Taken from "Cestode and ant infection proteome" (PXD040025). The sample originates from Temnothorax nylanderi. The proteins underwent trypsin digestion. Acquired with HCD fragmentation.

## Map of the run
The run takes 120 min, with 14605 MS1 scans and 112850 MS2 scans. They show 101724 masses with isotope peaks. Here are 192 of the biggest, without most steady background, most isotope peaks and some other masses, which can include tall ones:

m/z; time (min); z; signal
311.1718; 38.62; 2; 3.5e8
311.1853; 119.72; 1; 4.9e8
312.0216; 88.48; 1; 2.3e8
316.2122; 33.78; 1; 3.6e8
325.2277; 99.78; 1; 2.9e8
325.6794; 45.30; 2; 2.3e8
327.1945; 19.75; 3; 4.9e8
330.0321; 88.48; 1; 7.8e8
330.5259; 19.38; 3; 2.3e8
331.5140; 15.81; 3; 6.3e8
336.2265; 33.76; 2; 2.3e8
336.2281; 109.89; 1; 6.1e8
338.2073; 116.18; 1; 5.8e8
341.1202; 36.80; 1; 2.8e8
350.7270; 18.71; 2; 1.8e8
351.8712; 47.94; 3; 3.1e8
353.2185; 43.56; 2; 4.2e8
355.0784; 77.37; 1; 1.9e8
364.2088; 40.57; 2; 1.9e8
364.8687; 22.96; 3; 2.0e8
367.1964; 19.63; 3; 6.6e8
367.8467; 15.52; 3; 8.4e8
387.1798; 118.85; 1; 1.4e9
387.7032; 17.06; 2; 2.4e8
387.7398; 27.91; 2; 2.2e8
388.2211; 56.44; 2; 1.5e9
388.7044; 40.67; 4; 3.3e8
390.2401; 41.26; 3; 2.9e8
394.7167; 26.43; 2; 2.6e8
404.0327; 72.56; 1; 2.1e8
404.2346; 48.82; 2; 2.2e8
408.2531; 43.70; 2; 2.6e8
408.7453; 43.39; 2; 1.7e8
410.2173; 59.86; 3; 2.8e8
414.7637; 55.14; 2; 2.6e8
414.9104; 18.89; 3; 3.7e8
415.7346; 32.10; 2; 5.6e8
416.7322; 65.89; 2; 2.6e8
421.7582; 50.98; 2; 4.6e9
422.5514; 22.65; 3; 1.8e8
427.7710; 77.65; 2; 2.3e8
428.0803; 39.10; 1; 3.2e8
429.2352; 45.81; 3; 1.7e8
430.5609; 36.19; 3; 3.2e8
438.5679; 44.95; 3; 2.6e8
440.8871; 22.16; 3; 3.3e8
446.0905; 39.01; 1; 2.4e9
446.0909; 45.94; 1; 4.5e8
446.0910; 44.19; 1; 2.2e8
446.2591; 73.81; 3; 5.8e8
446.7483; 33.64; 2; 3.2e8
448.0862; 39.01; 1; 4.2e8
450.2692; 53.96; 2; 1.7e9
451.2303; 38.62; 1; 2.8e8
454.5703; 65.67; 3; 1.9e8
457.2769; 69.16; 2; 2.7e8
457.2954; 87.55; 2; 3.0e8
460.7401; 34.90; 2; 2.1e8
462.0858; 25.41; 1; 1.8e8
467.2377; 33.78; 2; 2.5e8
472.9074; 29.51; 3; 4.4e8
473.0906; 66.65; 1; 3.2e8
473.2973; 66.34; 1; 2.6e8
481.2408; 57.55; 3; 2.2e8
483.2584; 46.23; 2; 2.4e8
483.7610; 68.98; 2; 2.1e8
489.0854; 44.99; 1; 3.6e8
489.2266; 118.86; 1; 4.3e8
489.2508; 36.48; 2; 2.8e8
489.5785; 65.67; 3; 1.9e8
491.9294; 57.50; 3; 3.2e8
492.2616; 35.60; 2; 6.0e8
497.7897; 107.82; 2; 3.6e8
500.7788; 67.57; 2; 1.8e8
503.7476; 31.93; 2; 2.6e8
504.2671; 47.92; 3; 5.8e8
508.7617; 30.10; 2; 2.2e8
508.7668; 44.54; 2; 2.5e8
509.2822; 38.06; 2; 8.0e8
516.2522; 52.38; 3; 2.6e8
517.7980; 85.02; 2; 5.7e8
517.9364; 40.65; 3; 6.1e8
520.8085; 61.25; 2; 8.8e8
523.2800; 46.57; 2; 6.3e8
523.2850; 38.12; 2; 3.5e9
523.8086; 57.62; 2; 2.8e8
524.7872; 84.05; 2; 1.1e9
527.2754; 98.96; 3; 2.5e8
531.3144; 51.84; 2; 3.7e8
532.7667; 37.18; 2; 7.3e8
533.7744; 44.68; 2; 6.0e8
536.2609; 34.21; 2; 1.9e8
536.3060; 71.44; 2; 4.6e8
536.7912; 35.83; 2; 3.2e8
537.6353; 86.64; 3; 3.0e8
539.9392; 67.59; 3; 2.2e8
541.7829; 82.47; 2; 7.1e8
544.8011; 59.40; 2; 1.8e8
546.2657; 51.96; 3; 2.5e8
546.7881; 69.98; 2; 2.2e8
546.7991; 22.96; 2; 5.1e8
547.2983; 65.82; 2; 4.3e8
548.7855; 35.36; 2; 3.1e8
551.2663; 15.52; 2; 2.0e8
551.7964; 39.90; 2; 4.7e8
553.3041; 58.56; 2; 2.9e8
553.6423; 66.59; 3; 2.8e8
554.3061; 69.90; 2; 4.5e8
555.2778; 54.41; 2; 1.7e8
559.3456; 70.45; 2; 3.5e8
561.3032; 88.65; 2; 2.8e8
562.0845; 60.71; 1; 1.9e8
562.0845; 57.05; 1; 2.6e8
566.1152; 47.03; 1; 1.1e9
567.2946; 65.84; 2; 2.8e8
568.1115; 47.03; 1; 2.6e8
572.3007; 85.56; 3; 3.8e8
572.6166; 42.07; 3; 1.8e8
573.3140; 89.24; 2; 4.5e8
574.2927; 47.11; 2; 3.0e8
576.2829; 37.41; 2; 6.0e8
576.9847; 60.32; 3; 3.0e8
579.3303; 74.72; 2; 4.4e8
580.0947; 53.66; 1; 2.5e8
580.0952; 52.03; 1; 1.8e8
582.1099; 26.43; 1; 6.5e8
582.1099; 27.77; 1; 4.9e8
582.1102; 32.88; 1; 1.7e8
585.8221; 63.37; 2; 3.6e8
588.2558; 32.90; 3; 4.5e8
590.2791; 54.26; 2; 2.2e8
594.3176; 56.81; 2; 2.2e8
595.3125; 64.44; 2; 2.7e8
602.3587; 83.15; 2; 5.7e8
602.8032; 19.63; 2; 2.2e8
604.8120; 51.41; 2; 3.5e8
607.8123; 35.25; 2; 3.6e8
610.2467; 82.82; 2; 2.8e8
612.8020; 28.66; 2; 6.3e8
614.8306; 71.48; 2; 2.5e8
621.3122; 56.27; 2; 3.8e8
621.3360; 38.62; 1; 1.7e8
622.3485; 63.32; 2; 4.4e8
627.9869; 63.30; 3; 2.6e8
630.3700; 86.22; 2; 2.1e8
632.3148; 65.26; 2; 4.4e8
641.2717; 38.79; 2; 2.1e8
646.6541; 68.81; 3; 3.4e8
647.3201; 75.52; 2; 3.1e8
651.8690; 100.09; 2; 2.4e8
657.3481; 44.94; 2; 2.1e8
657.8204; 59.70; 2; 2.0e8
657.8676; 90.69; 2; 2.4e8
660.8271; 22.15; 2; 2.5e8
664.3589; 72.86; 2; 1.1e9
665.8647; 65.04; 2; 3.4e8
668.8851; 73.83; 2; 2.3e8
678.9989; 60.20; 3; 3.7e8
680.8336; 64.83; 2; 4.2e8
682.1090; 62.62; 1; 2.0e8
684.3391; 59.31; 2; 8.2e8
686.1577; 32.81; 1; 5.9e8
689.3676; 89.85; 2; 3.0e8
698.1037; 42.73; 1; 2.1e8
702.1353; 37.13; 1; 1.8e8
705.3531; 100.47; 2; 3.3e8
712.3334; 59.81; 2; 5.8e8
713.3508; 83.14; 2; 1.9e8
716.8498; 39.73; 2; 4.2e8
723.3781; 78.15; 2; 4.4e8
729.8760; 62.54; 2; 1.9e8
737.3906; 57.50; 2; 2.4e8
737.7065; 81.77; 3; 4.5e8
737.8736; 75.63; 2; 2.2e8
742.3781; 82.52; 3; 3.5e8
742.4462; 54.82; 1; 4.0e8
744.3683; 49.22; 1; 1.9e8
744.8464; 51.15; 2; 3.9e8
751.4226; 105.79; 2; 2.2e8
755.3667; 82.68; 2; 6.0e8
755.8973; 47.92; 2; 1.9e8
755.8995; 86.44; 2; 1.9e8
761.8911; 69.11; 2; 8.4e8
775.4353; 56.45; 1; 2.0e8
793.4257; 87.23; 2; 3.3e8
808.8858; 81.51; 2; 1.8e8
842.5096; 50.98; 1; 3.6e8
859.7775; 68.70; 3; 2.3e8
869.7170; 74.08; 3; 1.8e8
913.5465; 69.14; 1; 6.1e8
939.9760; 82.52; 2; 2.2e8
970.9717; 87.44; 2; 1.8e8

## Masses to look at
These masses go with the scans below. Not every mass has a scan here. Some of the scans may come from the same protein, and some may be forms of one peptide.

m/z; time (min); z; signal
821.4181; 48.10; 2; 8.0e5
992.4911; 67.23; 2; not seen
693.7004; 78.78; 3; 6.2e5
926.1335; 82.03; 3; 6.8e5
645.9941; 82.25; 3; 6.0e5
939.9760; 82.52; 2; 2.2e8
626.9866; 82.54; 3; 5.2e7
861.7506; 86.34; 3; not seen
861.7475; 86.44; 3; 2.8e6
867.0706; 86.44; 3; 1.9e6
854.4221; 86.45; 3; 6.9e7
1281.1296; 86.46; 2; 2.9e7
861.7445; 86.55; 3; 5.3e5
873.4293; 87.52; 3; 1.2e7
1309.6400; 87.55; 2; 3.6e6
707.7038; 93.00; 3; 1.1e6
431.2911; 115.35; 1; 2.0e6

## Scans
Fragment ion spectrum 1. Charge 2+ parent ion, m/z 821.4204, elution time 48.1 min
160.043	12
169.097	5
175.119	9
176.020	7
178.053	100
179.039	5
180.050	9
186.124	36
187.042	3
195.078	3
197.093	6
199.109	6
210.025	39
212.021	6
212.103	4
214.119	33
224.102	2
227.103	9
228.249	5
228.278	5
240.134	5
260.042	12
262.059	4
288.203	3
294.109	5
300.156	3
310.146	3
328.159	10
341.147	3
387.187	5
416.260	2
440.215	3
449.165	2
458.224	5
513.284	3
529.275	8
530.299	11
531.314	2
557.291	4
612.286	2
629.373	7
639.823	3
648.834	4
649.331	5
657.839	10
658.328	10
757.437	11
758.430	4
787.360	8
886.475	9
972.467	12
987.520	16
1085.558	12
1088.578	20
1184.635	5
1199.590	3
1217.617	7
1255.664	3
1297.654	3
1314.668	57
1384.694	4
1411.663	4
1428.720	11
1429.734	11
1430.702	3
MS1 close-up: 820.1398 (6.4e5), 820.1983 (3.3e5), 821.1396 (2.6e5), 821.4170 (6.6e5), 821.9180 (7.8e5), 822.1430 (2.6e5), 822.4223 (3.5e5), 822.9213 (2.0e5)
Matched peaks: {"175.119": "y1", "186.124": "a2", "197.093": "b2-NH3", "199.109": "internal PE-CO", "212.103": "internal NP", "214.119": "b2", "227.103": "internal PE", "288.203": "y2", "310.146": "b3-H2O", "328.159": "b3", "341.147": "internal NPE", "416.260": "y3", "440.215": "internal VNPE", "458.224": "internal TEQV", "513.284": "y4-NH3", "530.299": "y4", "629.373": "y5", "648.834": "y11-H2O^2", "649.331": "y11-NH3^2", "657.839": "y11^2", "757.437": "y6", "886.475": "y7", "987.520": "y8", "1088.578": "y9", "1199.590": "y10-H2O", "1217.617": "y10", "1297.654": "y11-NH3", "1314.668": "y11", "1411.663": "y12-NH3", "1428.720": "y12", "1429.734": "y12 iso1"}
Sequences that fit:
1. NVNPETTEQVNQLR 90%

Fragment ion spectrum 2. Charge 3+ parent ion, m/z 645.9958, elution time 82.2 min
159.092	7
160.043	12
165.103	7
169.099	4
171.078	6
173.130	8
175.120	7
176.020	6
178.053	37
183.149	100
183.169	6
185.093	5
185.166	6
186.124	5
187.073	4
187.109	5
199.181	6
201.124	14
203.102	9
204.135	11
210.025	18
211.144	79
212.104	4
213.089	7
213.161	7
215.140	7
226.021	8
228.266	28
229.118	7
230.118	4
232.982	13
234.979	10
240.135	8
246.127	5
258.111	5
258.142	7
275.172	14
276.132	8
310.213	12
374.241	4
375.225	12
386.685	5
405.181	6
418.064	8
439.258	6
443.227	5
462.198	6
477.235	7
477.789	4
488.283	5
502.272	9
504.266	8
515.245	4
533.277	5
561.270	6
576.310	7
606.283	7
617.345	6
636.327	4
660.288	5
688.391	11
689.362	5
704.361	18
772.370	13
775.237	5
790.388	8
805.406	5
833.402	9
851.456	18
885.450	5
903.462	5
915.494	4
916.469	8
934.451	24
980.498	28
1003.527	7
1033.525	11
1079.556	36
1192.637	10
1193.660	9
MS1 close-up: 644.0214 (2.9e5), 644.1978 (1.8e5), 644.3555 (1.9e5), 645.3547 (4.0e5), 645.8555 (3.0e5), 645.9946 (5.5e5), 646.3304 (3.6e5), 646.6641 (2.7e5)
Matched peaks: no assignments
Sequences that fit: none found

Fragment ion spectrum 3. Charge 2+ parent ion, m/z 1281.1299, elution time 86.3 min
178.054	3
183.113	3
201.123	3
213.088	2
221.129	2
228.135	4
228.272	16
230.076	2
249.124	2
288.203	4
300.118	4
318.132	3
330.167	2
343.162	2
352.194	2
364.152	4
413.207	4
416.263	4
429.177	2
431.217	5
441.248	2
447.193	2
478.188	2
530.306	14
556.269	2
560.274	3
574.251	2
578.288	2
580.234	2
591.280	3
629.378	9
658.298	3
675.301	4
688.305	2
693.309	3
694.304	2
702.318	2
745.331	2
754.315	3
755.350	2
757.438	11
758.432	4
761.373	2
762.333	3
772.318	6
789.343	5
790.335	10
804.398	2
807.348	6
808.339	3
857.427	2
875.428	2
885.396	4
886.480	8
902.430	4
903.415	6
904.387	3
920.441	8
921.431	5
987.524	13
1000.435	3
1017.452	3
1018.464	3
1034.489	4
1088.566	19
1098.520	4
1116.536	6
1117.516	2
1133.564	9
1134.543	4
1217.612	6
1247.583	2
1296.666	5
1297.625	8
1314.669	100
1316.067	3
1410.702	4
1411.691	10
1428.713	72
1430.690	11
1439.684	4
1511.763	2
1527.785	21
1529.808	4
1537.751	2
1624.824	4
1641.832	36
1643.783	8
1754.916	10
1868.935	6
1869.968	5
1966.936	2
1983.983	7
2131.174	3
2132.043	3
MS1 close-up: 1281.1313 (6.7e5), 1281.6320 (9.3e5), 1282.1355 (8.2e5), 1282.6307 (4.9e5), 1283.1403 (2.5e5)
Against scan 1, the neutral mass is about 919.42 Da heavier. Recurring here: scan 1's y5, y6, y7, y8, y9, y10, y11 and y12. Shifted by that mass: scan 1's b3 to 1247.583 (b11 here).
Matched peaks: {"183.113": "b2-H2O", "201.123": "b2", "221.129": "internal TF-CO", "228.135": "internal NL", "230.076": "internal DN", "249.124": "internal TF", "288.203": "y2", "300.118": "internal SET-H2O", "318.132": "internal SET", "330.167": "b3", "343.162": "internal DNL", "364.152": "internal TFD", "413.207": "b4-H2O", "416.263": "y3", "431.217": "b4", "441.248": "internal NLNV", "530.306": "y4", "560.274": "b5-H2O", "578.288": "b5", "629.378": "y5", "675.301": "b6-H2O", "693.309": "b6", "757.438": "y6", "789.343": "b7-H2O", "790.335": "b7-NH3", "807.348": "b7", "886.480": "y7", "902.430": "b8-H2O", "903.415": "b8-NH3", "920.441": "b8", "987.524": "y8", "1017.452": "b9-NH3", "1018.464": "b9-NH3 iso1", "1034.489": "b9", "1088.566": "y9", "1116.536": "y19^2", "1133.564": "b10", "1217.612": "y10", "1247.583": "b11", "1296.666": "y11-H2O", "1297.625": "y11-NH3", "1314.669": "y11", "1410.702": "y12-H2O", "1411.691": "y12-NH3", "1428.713": "y12", "1527.785": "y13", "1624.824": "y14-NH3", "1641.832": "y14", "1754.916": "y15", "1868.935": "y16", "1966.936": "y17-NH3", "1983.983": "y17"}
Sequences that fit:
1. LSETFDNLNVNPETTEQVNQLR 99%

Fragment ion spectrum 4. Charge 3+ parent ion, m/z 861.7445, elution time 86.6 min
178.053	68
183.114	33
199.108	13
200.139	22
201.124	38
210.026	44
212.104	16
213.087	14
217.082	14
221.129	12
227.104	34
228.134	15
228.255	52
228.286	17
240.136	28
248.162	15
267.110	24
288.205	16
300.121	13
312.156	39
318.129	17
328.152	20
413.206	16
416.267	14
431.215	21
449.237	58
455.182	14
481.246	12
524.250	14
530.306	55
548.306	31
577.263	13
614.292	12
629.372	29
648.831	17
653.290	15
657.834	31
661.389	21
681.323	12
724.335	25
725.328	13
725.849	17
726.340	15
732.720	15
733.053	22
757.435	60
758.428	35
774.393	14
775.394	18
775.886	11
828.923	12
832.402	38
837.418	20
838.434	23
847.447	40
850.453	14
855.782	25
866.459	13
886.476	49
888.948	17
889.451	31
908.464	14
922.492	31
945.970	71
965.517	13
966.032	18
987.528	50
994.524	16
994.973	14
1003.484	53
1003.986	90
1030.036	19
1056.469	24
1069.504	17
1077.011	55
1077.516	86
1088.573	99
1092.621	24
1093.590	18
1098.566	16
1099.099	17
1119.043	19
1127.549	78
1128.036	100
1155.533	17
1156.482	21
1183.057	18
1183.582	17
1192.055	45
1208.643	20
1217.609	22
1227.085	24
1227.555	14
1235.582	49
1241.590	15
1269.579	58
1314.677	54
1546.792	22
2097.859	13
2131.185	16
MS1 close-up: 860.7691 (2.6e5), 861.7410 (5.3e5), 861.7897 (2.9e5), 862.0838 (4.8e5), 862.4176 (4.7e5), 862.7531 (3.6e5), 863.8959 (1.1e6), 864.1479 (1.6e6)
Matched peaks: no assignments
Sequences that fit: unidentified

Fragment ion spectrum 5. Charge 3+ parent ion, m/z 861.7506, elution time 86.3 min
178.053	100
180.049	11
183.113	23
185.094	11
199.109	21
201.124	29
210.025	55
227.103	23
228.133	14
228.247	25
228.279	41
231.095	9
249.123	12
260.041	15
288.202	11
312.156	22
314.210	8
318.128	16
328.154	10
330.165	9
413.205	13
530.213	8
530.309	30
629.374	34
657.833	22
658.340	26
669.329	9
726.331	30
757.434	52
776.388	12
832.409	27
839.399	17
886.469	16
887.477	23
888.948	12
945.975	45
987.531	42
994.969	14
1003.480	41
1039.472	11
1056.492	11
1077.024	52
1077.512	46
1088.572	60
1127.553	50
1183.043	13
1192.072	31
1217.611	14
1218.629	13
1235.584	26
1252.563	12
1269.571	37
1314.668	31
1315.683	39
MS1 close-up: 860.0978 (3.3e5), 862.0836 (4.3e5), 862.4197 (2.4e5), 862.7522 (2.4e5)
Matched peaks: no assignments
Sequences that fit: unassigned

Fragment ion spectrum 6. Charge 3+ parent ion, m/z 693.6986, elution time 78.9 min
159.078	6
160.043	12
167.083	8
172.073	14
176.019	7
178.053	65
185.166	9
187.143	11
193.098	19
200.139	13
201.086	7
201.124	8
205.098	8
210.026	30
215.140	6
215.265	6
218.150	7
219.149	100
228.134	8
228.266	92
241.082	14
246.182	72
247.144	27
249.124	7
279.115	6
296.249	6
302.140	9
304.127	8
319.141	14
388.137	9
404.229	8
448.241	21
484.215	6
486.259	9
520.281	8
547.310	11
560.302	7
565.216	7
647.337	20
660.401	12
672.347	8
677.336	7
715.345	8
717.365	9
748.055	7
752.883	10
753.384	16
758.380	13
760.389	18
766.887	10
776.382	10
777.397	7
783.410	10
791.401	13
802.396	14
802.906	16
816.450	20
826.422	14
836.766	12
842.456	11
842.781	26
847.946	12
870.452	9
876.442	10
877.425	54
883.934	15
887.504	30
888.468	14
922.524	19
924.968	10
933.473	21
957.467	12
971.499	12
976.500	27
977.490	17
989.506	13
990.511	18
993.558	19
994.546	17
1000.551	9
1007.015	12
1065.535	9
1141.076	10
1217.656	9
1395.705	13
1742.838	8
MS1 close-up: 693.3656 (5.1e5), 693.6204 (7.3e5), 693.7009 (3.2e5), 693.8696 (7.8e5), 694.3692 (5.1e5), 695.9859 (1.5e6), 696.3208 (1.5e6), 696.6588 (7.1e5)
Matched peaks: {"200.139": "b2", "201.124": "y2-NH3", "218.150": "y2", "486.259": "b9-H2O^2", "560.302": "y5", "647.337": "y6", "758.380": "y7-H2O", "760.389": "b7", "776.382": "y7", "870.452": "b8-H2O", "877.425": "y8", "888.468": "b8", "957.467": "b18-H2O^2", "971.499": "b9-H2O", "976.500": "y9", "989.506": "b9", "990.511": "b9 iso1"}
Sequences that fit:
1. AKFQEGVQTLVTESENVAK selected as M+1 99%

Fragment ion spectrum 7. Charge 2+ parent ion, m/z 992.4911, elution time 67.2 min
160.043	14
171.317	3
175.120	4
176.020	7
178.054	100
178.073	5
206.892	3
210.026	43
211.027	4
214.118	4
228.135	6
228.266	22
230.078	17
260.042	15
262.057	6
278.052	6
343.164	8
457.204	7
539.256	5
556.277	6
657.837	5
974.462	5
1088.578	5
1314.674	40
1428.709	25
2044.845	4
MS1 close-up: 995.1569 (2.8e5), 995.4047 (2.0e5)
Compared with scan 1, the neutral mass is about 342.14 Da heavier. Recurring here: that scan's y1, y9, y11, y11^2 and y12.
Matched peaks: {"175.120": "y1", "230.078": "b2", "343.164": "b3", "457.204": "b4", "556.277": "b5", "657.837": "y11^2", "1088.578": "y9", "1314.674": "y11", "1428.709": "y12"}
Sequences that fit:
1. DNLNVNPETTEQVNQLR 90%

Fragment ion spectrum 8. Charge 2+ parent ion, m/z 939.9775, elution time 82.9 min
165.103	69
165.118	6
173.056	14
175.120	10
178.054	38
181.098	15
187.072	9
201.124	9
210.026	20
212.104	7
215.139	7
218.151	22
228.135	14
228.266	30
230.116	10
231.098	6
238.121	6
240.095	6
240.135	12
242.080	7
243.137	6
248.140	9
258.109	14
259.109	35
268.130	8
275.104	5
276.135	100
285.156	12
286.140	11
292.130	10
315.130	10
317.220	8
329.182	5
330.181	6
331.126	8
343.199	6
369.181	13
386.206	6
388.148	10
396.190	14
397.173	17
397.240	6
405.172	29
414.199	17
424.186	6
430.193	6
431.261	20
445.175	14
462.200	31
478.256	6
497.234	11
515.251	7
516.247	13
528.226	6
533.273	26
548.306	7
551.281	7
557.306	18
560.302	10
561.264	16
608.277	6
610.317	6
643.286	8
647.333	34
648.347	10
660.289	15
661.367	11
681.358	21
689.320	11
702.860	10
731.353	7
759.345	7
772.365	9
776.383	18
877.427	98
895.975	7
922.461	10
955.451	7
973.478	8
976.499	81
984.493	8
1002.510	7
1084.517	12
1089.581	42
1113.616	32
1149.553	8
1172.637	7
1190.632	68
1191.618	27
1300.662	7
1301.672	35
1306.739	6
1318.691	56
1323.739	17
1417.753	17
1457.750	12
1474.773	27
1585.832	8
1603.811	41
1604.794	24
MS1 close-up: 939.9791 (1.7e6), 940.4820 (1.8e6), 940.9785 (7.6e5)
Matched peaks: {"187.072": "internal EG", "201.124": "y2-NH3", "215.139": "internal TL", "218.151": "y2", "228.135": "internal VQ", "231.098": "internal TE", "248.140": "a2", "258.109": "internal QE", "259.109": "b2-NH3", "268.130": "internal EGV-H2O", "276.135": "b2", "285.156": "internal GVQ", "286.140": "internal EGV", "315.130": "internal QEG", "317.220": "y3", "329.182": "internal VQT", "331.126": "internal SEN", "343.199": "internal QTL", "386.206": "internal GVQT", "388.148": "b3-NH3", "405.172": "b3", "414.199": "internal QEGV", "430.193": "internal SENV", "431.261": "y4", "445.175": "b4-NH3", "462.200": "b4", "533.273": "a5", "560.302": "y5", "561.264": "b5", "647.333": "y6", "689.320": "b6", "759.345": "y7-NH3", "772.365": "b7-H2O", "776.383": "y7", "877.427": "y8", "976.499": "y9", "1002.510": "b9", "1089.581": "y10", "1172.637": "y11-H2O", "1190.632": "y11", "1300.662": "y12-H2O", "1301.672": "y12-NH3", "1318.691": "y12", "1417.753": "y13", "1457.750": "y14-NH3", "1474.773": "y14", "1585.832": "y15-H2O", "1603.811": "y15"}
Sequences that fit:
1. FQEGVQTLVTESENVAK 99%

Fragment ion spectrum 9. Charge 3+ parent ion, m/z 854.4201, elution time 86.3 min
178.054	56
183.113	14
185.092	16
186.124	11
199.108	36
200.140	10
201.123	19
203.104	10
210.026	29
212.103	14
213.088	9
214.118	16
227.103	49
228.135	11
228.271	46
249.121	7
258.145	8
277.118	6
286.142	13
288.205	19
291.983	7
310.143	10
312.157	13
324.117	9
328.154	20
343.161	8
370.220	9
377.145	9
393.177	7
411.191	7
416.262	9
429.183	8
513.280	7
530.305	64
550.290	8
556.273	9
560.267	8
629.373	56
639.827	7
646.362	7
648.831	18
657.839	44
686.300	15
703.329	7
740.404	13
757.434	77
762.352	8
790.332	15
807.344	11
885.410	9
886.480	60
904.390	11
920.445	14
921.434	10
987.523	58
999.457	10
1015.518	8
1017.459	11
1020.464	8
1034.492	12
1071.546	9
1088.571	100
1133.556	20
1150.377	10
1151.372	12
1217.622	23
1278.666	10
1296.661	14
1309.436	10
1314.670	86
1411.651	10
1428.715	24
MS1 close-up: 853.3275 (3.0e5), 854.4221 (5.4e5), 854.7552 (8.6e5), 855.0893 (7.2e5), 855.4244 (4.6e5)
Same neutral mass as scan 3, at another charge and at about the same time. Recurring here: that scan's y5, y6, y7, y8, y9, y10, y11 and y12.
Matched peaks: {"183.113": "b2-H2O", "185.092": "internal TT-H2O", "186.124": "internal NV-CO", "199.108": "internal PE-CO", "200.140": "internal NL-CO", "201.123": "b2", "203.104": "internal TT", "212.103": "internal NP", "214.118": "internal NV", "227.103": "internal PE", "228.135": "internal NL", "288.205": "y2", "310.143": "internal PET-H2O", "312.157": "b3-H2O", "328.154": "internal PET", "343.161": "internal DNL", "377.145": "internal FDN", "416.262": "y3", "513.280": "y4-NH3", "530.305": "y4", "560.267": "b5-H2O", "629.373": "y5", "648.831": "y11-H2O^2", "657.839": "y11^2", "686.300": "internal PETTEQ", "740.404": "y6-NH3", "757.434": "y6", "790.332": "b7-NH3", "807.344": "b7", "886.480": "y7", "920.445": "b8", "987.523": "y8", "1017.459": "b9-NH3", "1034.492": "b9", "1071.546": "y9-NH3", "1088.571": "y9", "1133.556": "b10", "1217.622": "y10", "1296.661": "y11-H2O", "1314.670": "y11", "1428.715": "y12"}
Sequences that fit:
1. LSETFDNLNVNPETTEQVNQLR 99%

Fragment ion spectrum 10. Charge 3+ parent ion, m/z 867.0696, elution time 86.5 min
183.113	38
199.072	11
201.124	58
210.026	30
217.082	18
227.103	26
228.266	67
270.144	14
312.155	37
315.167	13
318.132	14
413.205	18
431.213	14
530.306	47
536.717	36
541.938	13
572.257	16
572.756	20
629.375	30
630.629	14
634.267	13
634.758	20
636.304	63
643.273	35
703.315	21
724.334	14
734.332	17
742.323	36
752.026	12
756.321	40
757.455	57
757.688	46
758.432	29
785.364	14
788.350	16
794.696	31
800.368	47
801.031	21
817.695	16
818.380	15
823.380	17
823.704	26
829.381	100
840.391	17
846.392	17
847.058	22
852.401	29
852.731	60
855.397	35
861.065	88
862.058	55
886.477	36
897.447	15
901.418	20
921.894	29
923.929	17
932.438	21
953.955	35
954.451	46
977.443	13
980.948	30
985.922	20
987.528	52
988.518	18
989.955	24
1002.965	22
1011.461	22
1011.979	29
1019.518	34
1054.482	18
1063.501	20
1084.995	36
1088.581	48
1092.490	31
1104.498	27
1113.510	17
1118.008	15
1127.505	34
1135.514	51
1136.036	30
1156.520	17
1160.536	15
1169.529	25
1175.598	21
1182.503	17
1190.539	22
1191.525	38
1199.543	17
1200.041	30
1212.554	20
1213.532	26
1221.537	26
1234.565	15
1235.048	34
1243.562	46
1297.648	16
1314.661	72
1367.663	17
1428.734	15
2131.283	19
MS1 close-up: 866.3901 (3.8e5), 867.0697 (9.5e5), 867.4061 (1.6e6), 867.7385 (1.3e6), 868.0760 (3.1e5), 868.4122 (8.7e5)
Matched peaks: no assignments
Sequences that fit: no reliable match

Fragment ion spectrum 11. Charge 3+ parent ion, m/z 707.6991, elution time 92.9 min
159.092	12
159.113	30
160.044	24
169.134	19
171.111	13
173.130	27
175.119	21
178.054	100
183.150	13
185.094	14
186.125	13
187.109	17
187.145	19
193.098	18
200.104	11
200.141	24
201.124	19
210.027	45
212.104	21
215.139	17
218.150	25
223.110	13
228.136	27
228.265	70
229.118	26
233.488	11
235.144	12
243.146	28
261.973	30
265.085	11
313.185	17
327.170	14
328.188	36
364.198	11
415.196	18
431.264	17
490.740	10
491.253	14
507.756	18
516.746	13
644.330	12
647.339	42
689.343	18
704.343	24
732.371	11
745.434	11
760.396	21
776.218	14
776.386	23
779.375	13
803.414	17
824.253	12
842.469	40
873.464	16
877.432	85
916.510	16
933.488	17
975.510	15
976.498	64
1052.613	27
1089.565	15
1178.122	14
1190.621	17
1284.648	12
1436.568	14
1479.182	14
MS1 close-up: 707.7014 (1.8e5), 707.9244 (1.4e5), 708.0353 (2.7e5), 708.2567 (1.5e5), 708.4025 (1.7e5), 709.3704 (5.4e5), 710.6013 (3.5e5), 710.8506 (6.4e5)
Relative to scan 8, the neutral mass is about 242.14 Da heavier. The peaks in common include that scan's y2, y4, y6, y7, y8, y9, y10 and y11. Shifted by that mass: that scan's b4 to 704.343 (b6 here), b5 to 803.414 (b7 here).
Matched peaks: {"159.113": "y3^2", "200.141": "y2-H2O", "201.124": "y2-NH3", "218.150": "y2", "243.146": "b2", "431.264": "y4", "507.756": "b9-H2O^2", "647.339": "y6", "704.343": "b6", "776.386": "y7", "803.414": "b7", "877.432": "y8", "976.498": "y9", "1089.565": "y10", "1190.621": "y11"}
Sequences that fit:
1. AK(+43.01)FQEGVQTLVTESENVAK 85%

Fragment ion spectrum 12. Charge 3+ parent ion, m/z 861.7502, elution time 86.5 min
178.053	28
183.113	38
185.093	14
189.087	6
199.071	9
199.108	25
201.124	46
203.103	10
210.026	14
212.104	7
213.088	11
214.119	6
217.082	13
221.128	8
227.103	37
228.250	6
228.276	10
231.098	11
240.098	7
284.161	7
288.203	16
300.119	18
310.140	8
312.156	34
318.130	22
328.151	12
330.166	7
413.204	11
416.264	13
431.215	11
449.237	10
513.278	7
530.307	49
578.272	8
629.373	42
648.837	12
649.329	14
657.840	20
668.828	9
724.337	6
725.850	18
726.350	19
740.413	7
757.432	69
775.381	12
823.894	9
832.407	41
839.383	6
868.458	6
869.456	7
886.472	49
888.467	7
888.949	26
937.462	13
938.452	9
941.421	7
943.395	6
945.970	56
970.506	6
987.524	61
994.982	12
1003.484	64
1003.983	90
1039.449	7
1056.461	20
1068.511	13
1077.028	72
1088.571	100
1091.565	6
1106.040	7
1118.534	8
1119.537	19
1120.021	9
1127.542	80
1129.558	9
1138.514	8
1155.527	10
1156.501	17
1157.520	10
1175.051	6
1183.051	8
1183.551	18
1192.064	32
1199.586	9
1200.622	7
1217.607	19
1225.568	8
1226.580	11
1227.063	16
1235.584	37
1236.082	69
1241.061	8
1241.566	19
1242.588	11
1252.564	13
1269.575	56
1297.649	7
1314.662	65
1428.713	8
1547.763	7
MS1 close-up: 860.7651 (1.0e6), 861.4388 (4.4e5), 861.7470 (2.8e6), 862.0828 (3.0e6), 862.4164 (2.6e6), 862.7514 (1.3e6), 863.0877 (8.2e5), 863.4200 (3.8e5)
Matched peaks: no assignments
Sequences that fit: none found

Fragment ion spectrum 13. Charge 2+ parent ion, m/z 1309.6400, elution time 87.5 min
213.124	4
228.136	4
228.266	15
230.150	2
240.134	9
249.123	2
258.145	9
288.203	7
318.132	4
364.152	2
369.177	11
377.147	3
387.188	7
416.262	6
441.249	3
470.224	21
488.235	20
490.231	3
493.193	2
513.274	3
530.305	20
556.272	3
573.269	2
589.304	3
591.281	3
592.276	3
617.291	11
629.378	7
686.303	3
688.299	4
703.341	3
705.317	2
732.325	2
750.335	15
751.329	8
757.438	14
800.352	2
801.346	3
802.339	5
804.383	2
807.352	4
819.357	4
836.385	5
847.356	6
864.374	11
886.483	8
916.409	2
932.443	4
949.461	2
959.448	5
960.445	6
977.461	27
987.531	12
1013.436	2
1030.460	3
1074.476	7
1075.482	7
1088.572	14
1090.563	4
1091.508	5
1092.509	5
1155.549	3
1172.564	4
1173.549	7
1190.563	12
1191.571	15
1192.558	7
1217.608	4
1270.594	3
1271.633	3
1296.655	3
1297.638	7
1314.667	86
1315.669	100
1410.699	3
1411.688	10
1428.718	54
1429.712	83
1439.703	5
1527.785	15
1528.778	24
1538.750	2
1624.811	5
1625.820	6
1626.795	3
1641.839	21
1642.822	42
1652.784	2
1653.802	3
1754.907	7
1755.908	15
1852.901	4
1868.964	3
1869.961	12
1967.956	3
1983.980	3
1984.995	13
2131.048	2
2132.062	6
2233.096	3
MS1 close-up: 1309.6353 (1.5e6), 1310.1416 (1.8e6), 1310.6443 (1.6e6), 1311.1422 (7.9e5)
Matched peaks: {"228.136": "internal NL", "230.150": "a2", "240.134": "b2-H2O", "249.123": "internal TF", "258.145": "b2", "288.203": "y2", "318.132": "internal SET", "364.152": "internal TFD", "369.177": "b3-H2O", "377.147": "internal FDN", "387.188": "b3", "416.262": "y3", "441.249": "internal NLNV", "470.224": "b4-H2O", "488.235": "b4", "490.231": "internal FDNL", "493.193": "internal ETFD", "513.274": "y4-NH3", "530.305": "y4", "617.291": "b5-H2O", "629.378": "y5", "686.303": "internal PETTEQ", "732.325": "b6-H2O", "750.335": "b6", "757.438": "y6", "836.385": "a7", "847.356": "b7-NH3", "864.374": "b7", "886.483": "y7", "949.461": "a8", "959.448": "b8-H2O", "960.445": "b8-NH3", "977.461": "b8", "987.531": "y8", "1074.476": "b9-NH3", "1075.482": "b9-NH3 iso1", "1088.572": "y9", "1091.508": "b9", "1092.509": "b9 iso1", "1172.564": "b10-H2O", "1173.549": "b10-NH3", "1190.563": "b10", "1191.571": "b10 iso1", "1217.608": "y10", "1296.655": "y11-H2O", "1297.638": "y11-NH3", "1314.667": "y11", "1315.669": "y11 iso1", "1410.699": "y12-H2O", "1411.688": "y12-NH3", "1428.718": "y12", "1429.712": "y12 iso1", "1527.785": "y13", "1528.778": "y13 iso1", "1624.811": "y14-NH3", "1625.820": "y14-NH3 iso1", "1641.839": "y14", "1754.907": "y15", "1868.964": "y16", "1983.980": "y17", "2131.048": "y18"}
Sequences that fit:
1. (+57.02)-LSETFDNLNVNPETTEQVNQLR 45%

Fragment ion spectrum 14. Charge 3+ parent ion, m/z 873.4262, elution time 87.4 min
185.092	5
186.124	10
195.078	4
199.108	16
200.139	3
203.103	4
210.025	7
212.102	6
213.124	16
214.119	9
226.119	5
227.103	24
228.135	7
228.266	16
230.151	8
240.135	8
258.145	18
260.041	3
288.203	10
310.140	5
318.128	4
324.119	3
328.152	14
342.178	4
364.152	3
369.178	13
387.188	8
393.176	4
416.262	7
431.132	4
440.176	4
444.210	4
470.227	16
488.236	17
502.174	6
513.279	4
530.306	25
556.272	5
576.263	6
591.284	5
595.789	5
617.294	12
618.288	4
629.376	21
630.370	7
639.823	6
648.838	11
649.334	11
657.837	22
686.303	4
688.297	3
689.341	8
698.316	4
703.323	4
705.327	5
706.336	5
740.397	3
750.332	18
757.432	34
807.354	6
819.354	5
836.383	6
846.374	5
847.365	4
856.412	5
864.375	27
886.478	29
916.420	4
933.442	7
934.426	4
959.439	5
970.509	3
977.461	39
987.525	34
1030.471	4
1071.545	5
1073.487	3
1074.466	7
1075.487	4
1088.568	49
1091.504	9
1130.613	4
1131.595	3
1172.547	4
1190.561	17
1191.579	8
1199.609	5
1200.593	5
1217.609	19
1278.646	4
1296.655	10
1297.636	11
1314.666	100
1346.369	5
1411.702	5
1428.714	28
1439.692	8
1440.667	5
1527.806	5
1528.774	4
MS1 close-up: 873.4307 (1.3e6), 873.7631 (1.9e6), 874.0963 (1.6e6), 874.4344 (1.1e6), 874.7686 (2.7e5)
Relative to scan 3, the neutral mass is about 57.01 Da heavier. Recurring here: scan 3's y5, y6, y7, y8, y9, y10, y11 and y12. Shifted by that mass: scan 3's b3 to 387.188, b4 to 488.236, b6 to 750.332, b7 to 864.375, b8 to 977.461.
Matched peaks: {"185.092": "internal TT-H2O", "186.124": "internal NV-CO", "199.108": "internal PE-CO", "200.139": "internal NL-CO", "203.103": "internal TT", "212.102": "internal NP", "214.119": "internal NV", "227.103": "internal PE", "228.135": "internal NL", "230.151": "a2", "240.135": "b2-H2O", "258.145": "b2", "288.203": "y2", "310.140": "internal PET-H2O", "318.128": "internal SET", "328.152": "internal PET", "342.178": "internal NLN", "364.152": "internal TFD", "369.178": "b3-H2O", "387.188": "b3", "416.262": "y3", "470.227": "b4-H2O", "488.236": "b4", "513.279": "y4-NH3", "530.306": "y4", "617.294": "b5-H2O", "629.376": "y5", "648.838": "y11-H2O^2", "649.334": "y11-H2O^2 iso1", "657.837": "y11^2", "686.303": "internal PETTEQ", "750.332": "b6", "757.432": "y6", "836.383": "a7", "864.375": "b7", "886.478": "y7", "977.461": "b8", "987.525": "y8", "1071.545": "y9-NH3", "1073.487": "b9-H2O", "1074.466": "b9-NH3", "1088.568": "y9", "1091.504": "b9", "1190.561": "b10", "1199.609": "y10-H2O", "1200.593": "y10-NH3", "1217.609": "y10", "1296.655": "y11-H2O", "1297.636": "y11-NH3", "1314.666": "y11", "1428.714": "y12"}
Sequences that fit:
1. (+57.02)-LSETFDNLNVNPETTEQVNQLR 75%

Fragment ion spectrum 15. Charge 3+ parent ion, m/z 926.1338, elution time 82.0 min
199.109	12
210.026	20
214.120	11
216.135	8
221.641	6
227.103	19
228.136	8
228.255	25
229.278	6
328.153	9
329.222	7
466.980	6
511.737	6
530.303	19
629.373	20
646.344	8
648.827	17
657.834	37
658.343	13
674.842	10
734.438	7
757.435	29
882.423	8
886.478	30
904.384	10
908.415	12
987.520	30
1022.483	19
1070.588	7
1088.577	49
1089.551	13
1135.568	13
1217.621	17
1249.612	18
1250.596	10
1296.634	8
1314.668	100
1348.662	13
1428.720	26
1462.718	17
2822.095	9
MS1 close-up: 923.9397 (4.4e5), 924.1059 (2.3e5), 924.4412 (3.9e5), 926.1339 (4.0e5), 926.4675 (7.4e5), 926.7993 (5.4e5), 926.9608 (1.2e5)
Compared with scan 3, this peptide measures about 215.13 Da heavier. Shared peaks include scan 3's y5, y6, y7, y8, y9, y10, y11 and y12. Shifted by that mass: scan 3's b4 to 646.344 (b6 here), b7 to 1022.483 (b9 here), b8 to 1135.568 (b10 here), b9 to 1249.612 (b11 here), b11 to 1462.718 (b13 here).
Matched peaks: {"199.109": "b2-NH3", "214.120": "internal NV", "216.135": "b2", "227.103": "internal PE", "228.136": "internal NL", "328.153": "internal PET", "329.222": "b3", "511.737": "b9^2", "530.303": "y4", "629.373": "y5", "646.344": "b6", "648.827": "y11-H2O^2", "657.834": "y11^2", "674.842": "b12^2", "757.435": "y6", "886.478": "y7", "987.520": "y8", "1022.483": "b9", "1088.577": "y9", "1135.568": "b10", "1217.621": "y10", "1249.612": "b11", "1314.668": "y11", "1348.662": "b12", "1428.720": "y12", "1462.718": "b13"}
Sequences that fit:
1. SKLSETFDNLNVNPETTEQVNQLR 99%

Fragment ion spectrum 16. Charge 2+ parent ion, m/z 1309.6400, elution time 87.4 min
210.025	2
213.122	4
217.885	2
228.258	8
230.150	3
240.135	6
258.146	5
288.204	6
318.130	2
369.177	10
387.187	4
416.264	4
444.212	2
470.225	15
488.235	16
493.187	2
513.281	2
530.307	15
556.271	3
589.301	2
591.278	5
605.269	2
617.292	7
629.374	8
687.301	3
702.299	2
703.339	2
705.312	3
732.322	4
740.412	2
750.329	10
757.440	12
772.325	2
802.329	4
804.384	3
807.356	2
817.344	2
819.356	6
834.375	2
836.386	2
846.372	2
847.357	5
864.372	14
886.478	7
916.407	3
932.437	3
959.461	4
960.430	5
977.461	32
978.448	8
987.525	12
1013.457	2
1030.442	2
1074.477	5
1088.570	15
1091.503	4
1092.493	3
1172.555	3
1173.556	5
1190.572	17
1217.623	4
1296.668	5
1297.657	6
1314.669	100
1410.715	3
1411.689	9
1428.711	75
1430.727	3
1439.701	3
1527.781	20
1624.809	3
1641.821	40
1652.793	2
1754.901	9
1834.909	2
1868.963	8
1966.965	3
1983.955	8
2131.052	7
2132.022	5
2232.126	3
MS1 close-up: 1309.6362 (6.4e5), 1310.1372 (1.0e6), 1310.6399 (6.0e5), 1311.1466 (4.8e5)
Against scan 3, this peptide measures about 57.02 Da heavier. Recurring here: that scan's y10, y11, y12, y13, y14, y15, y16 and y17. Shifted by that mass: that scan's b2 to 258.146, b3 to 387.187, b4 to 488.235, b6 to 750.329, b7 to 864.372.
Matched peaks: {"230.150": "a2", "240.135": "b2-H2O", "258.146": "b2", "288.204": "y2", "318.130": "internal SET", "369.177": "b3-H2O", "387.187": "b3", "416.264": "y3", "470.225": "b4-H2O", "488.235": "b4", "513.281": "y4-NH3", "530.307": "y4", "617.292": "b5-H2O", "629.374": "y5", "732.322": "b6-H2O", "740.412": "y6-NH3", "750.329": "b6", "757.440": "y6", "836.386": "a7", "846.372": "b7-H2O", "847.357": "b7-NH3", "864.372": "b7", "886.478": "y7", "959.461": "b8-H2O", "960.430": "b8-NH3", "977.461": "b8", "987.525": "y8", "1074.477": "b9-NH3", "1088.570": "y9", "1091.503": "b9", "1172.555": "b10-H2O", "1173.556": "b10-NH3", "1190.572": "b10", "1217.623": "y10", "1296.668": "y11-H2O", "1297.657": "y11-NH3", "1314.669": "y11", "1410.715": "y12-H2O", "1411.689": "y12-NH3", "1428.711": "y12", "1527.781": "y13", "1624.809": "y14-NH3", "1641.821": "y14", "1754.901": "y15", "1868.963": "y16", "1966.965": "y17-NH3", "1983.955": "y17", "2131.052": "y18", "2232.126": "y19"}
Sequences that fit:
1. (+57.02)-LSETFDNLNVNPETTEQVNQLR 50%

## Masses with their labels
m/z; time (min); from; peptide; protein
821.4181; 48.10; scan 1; NVNPETTEQVNQLR; Uncharacterized protein LOC112463530 (A0A6J1QT87)
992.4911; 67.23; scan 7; DNLNVNPETTEQVNQLR; Uncharacterized protein LOC112463530 (A0A6J1QT87)
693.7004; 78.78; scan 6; AKFQEGVQTLVTESENVAK selected as M+1; Uncharacterized protein LOC112463530 (A0A6J1QT87)
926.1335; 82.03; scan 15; SKLSETFDNLNVNPETTEQVNQLR; Uncharacterized protein LOC112463530 (A0A6J1QT87)
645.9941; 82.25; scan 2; unlabelled; -
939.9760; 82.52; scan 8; FQEGVQTLVTESENVAK; Uncharacterized protein LOC112463530 (A0A6J1QT87)
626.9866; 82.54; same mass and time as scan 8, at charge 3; FQEGVQTLVTESENVAK; Uncharacterized protein LOC112463530 (A0A6J1QT87)
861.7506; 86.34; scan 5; unlabelled; -
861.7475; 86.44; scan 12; unlabelled; -
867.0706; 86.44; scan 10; unlabelled; -
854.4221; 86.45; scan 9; LSETFDNLNVNPETTEQVNQLR; Uncharacterized protein LOC112463530 (A0A6J1QT87)
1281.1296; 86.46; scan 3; LSETFDNLNVNPETTEQVNQLR; Uncharacterized protein LOC112463530 (A0A6J1QT87)
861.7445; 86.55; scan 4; unlabelled; -
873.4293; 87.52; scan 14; (+57.02)-LSETFDNLNVNPETTEQVNQLR (uncertain); Uncharacterized protein LOC112463530 (A0A6J1QT87), if the peptide is right
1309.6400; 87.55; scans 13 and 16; (+57.02)-LSETFDNLNVNPETTEQVNQLR (uncertain); Uncharacterized protein LOC112463530 (A0A6J1QT87), if the peptide is right
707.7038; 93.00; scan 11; AK(+43.01)FQEGVQTLVTESENVAK; Uncharacterized protein LOC112463530 (A0A6J1QT87)
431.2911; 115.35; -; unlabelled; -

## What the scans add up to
- Scans 1, 3, 6, 7, 8, 9, 11 and 15: 6 peptides of Uncharacterized protein LOC112463530 (LOC112463530, A0A6J1QT87, Temnothorax curvispinosus). These scans cover residues 111-153 of its 199 residues. Scans 13, 14 and 16 may belong here too.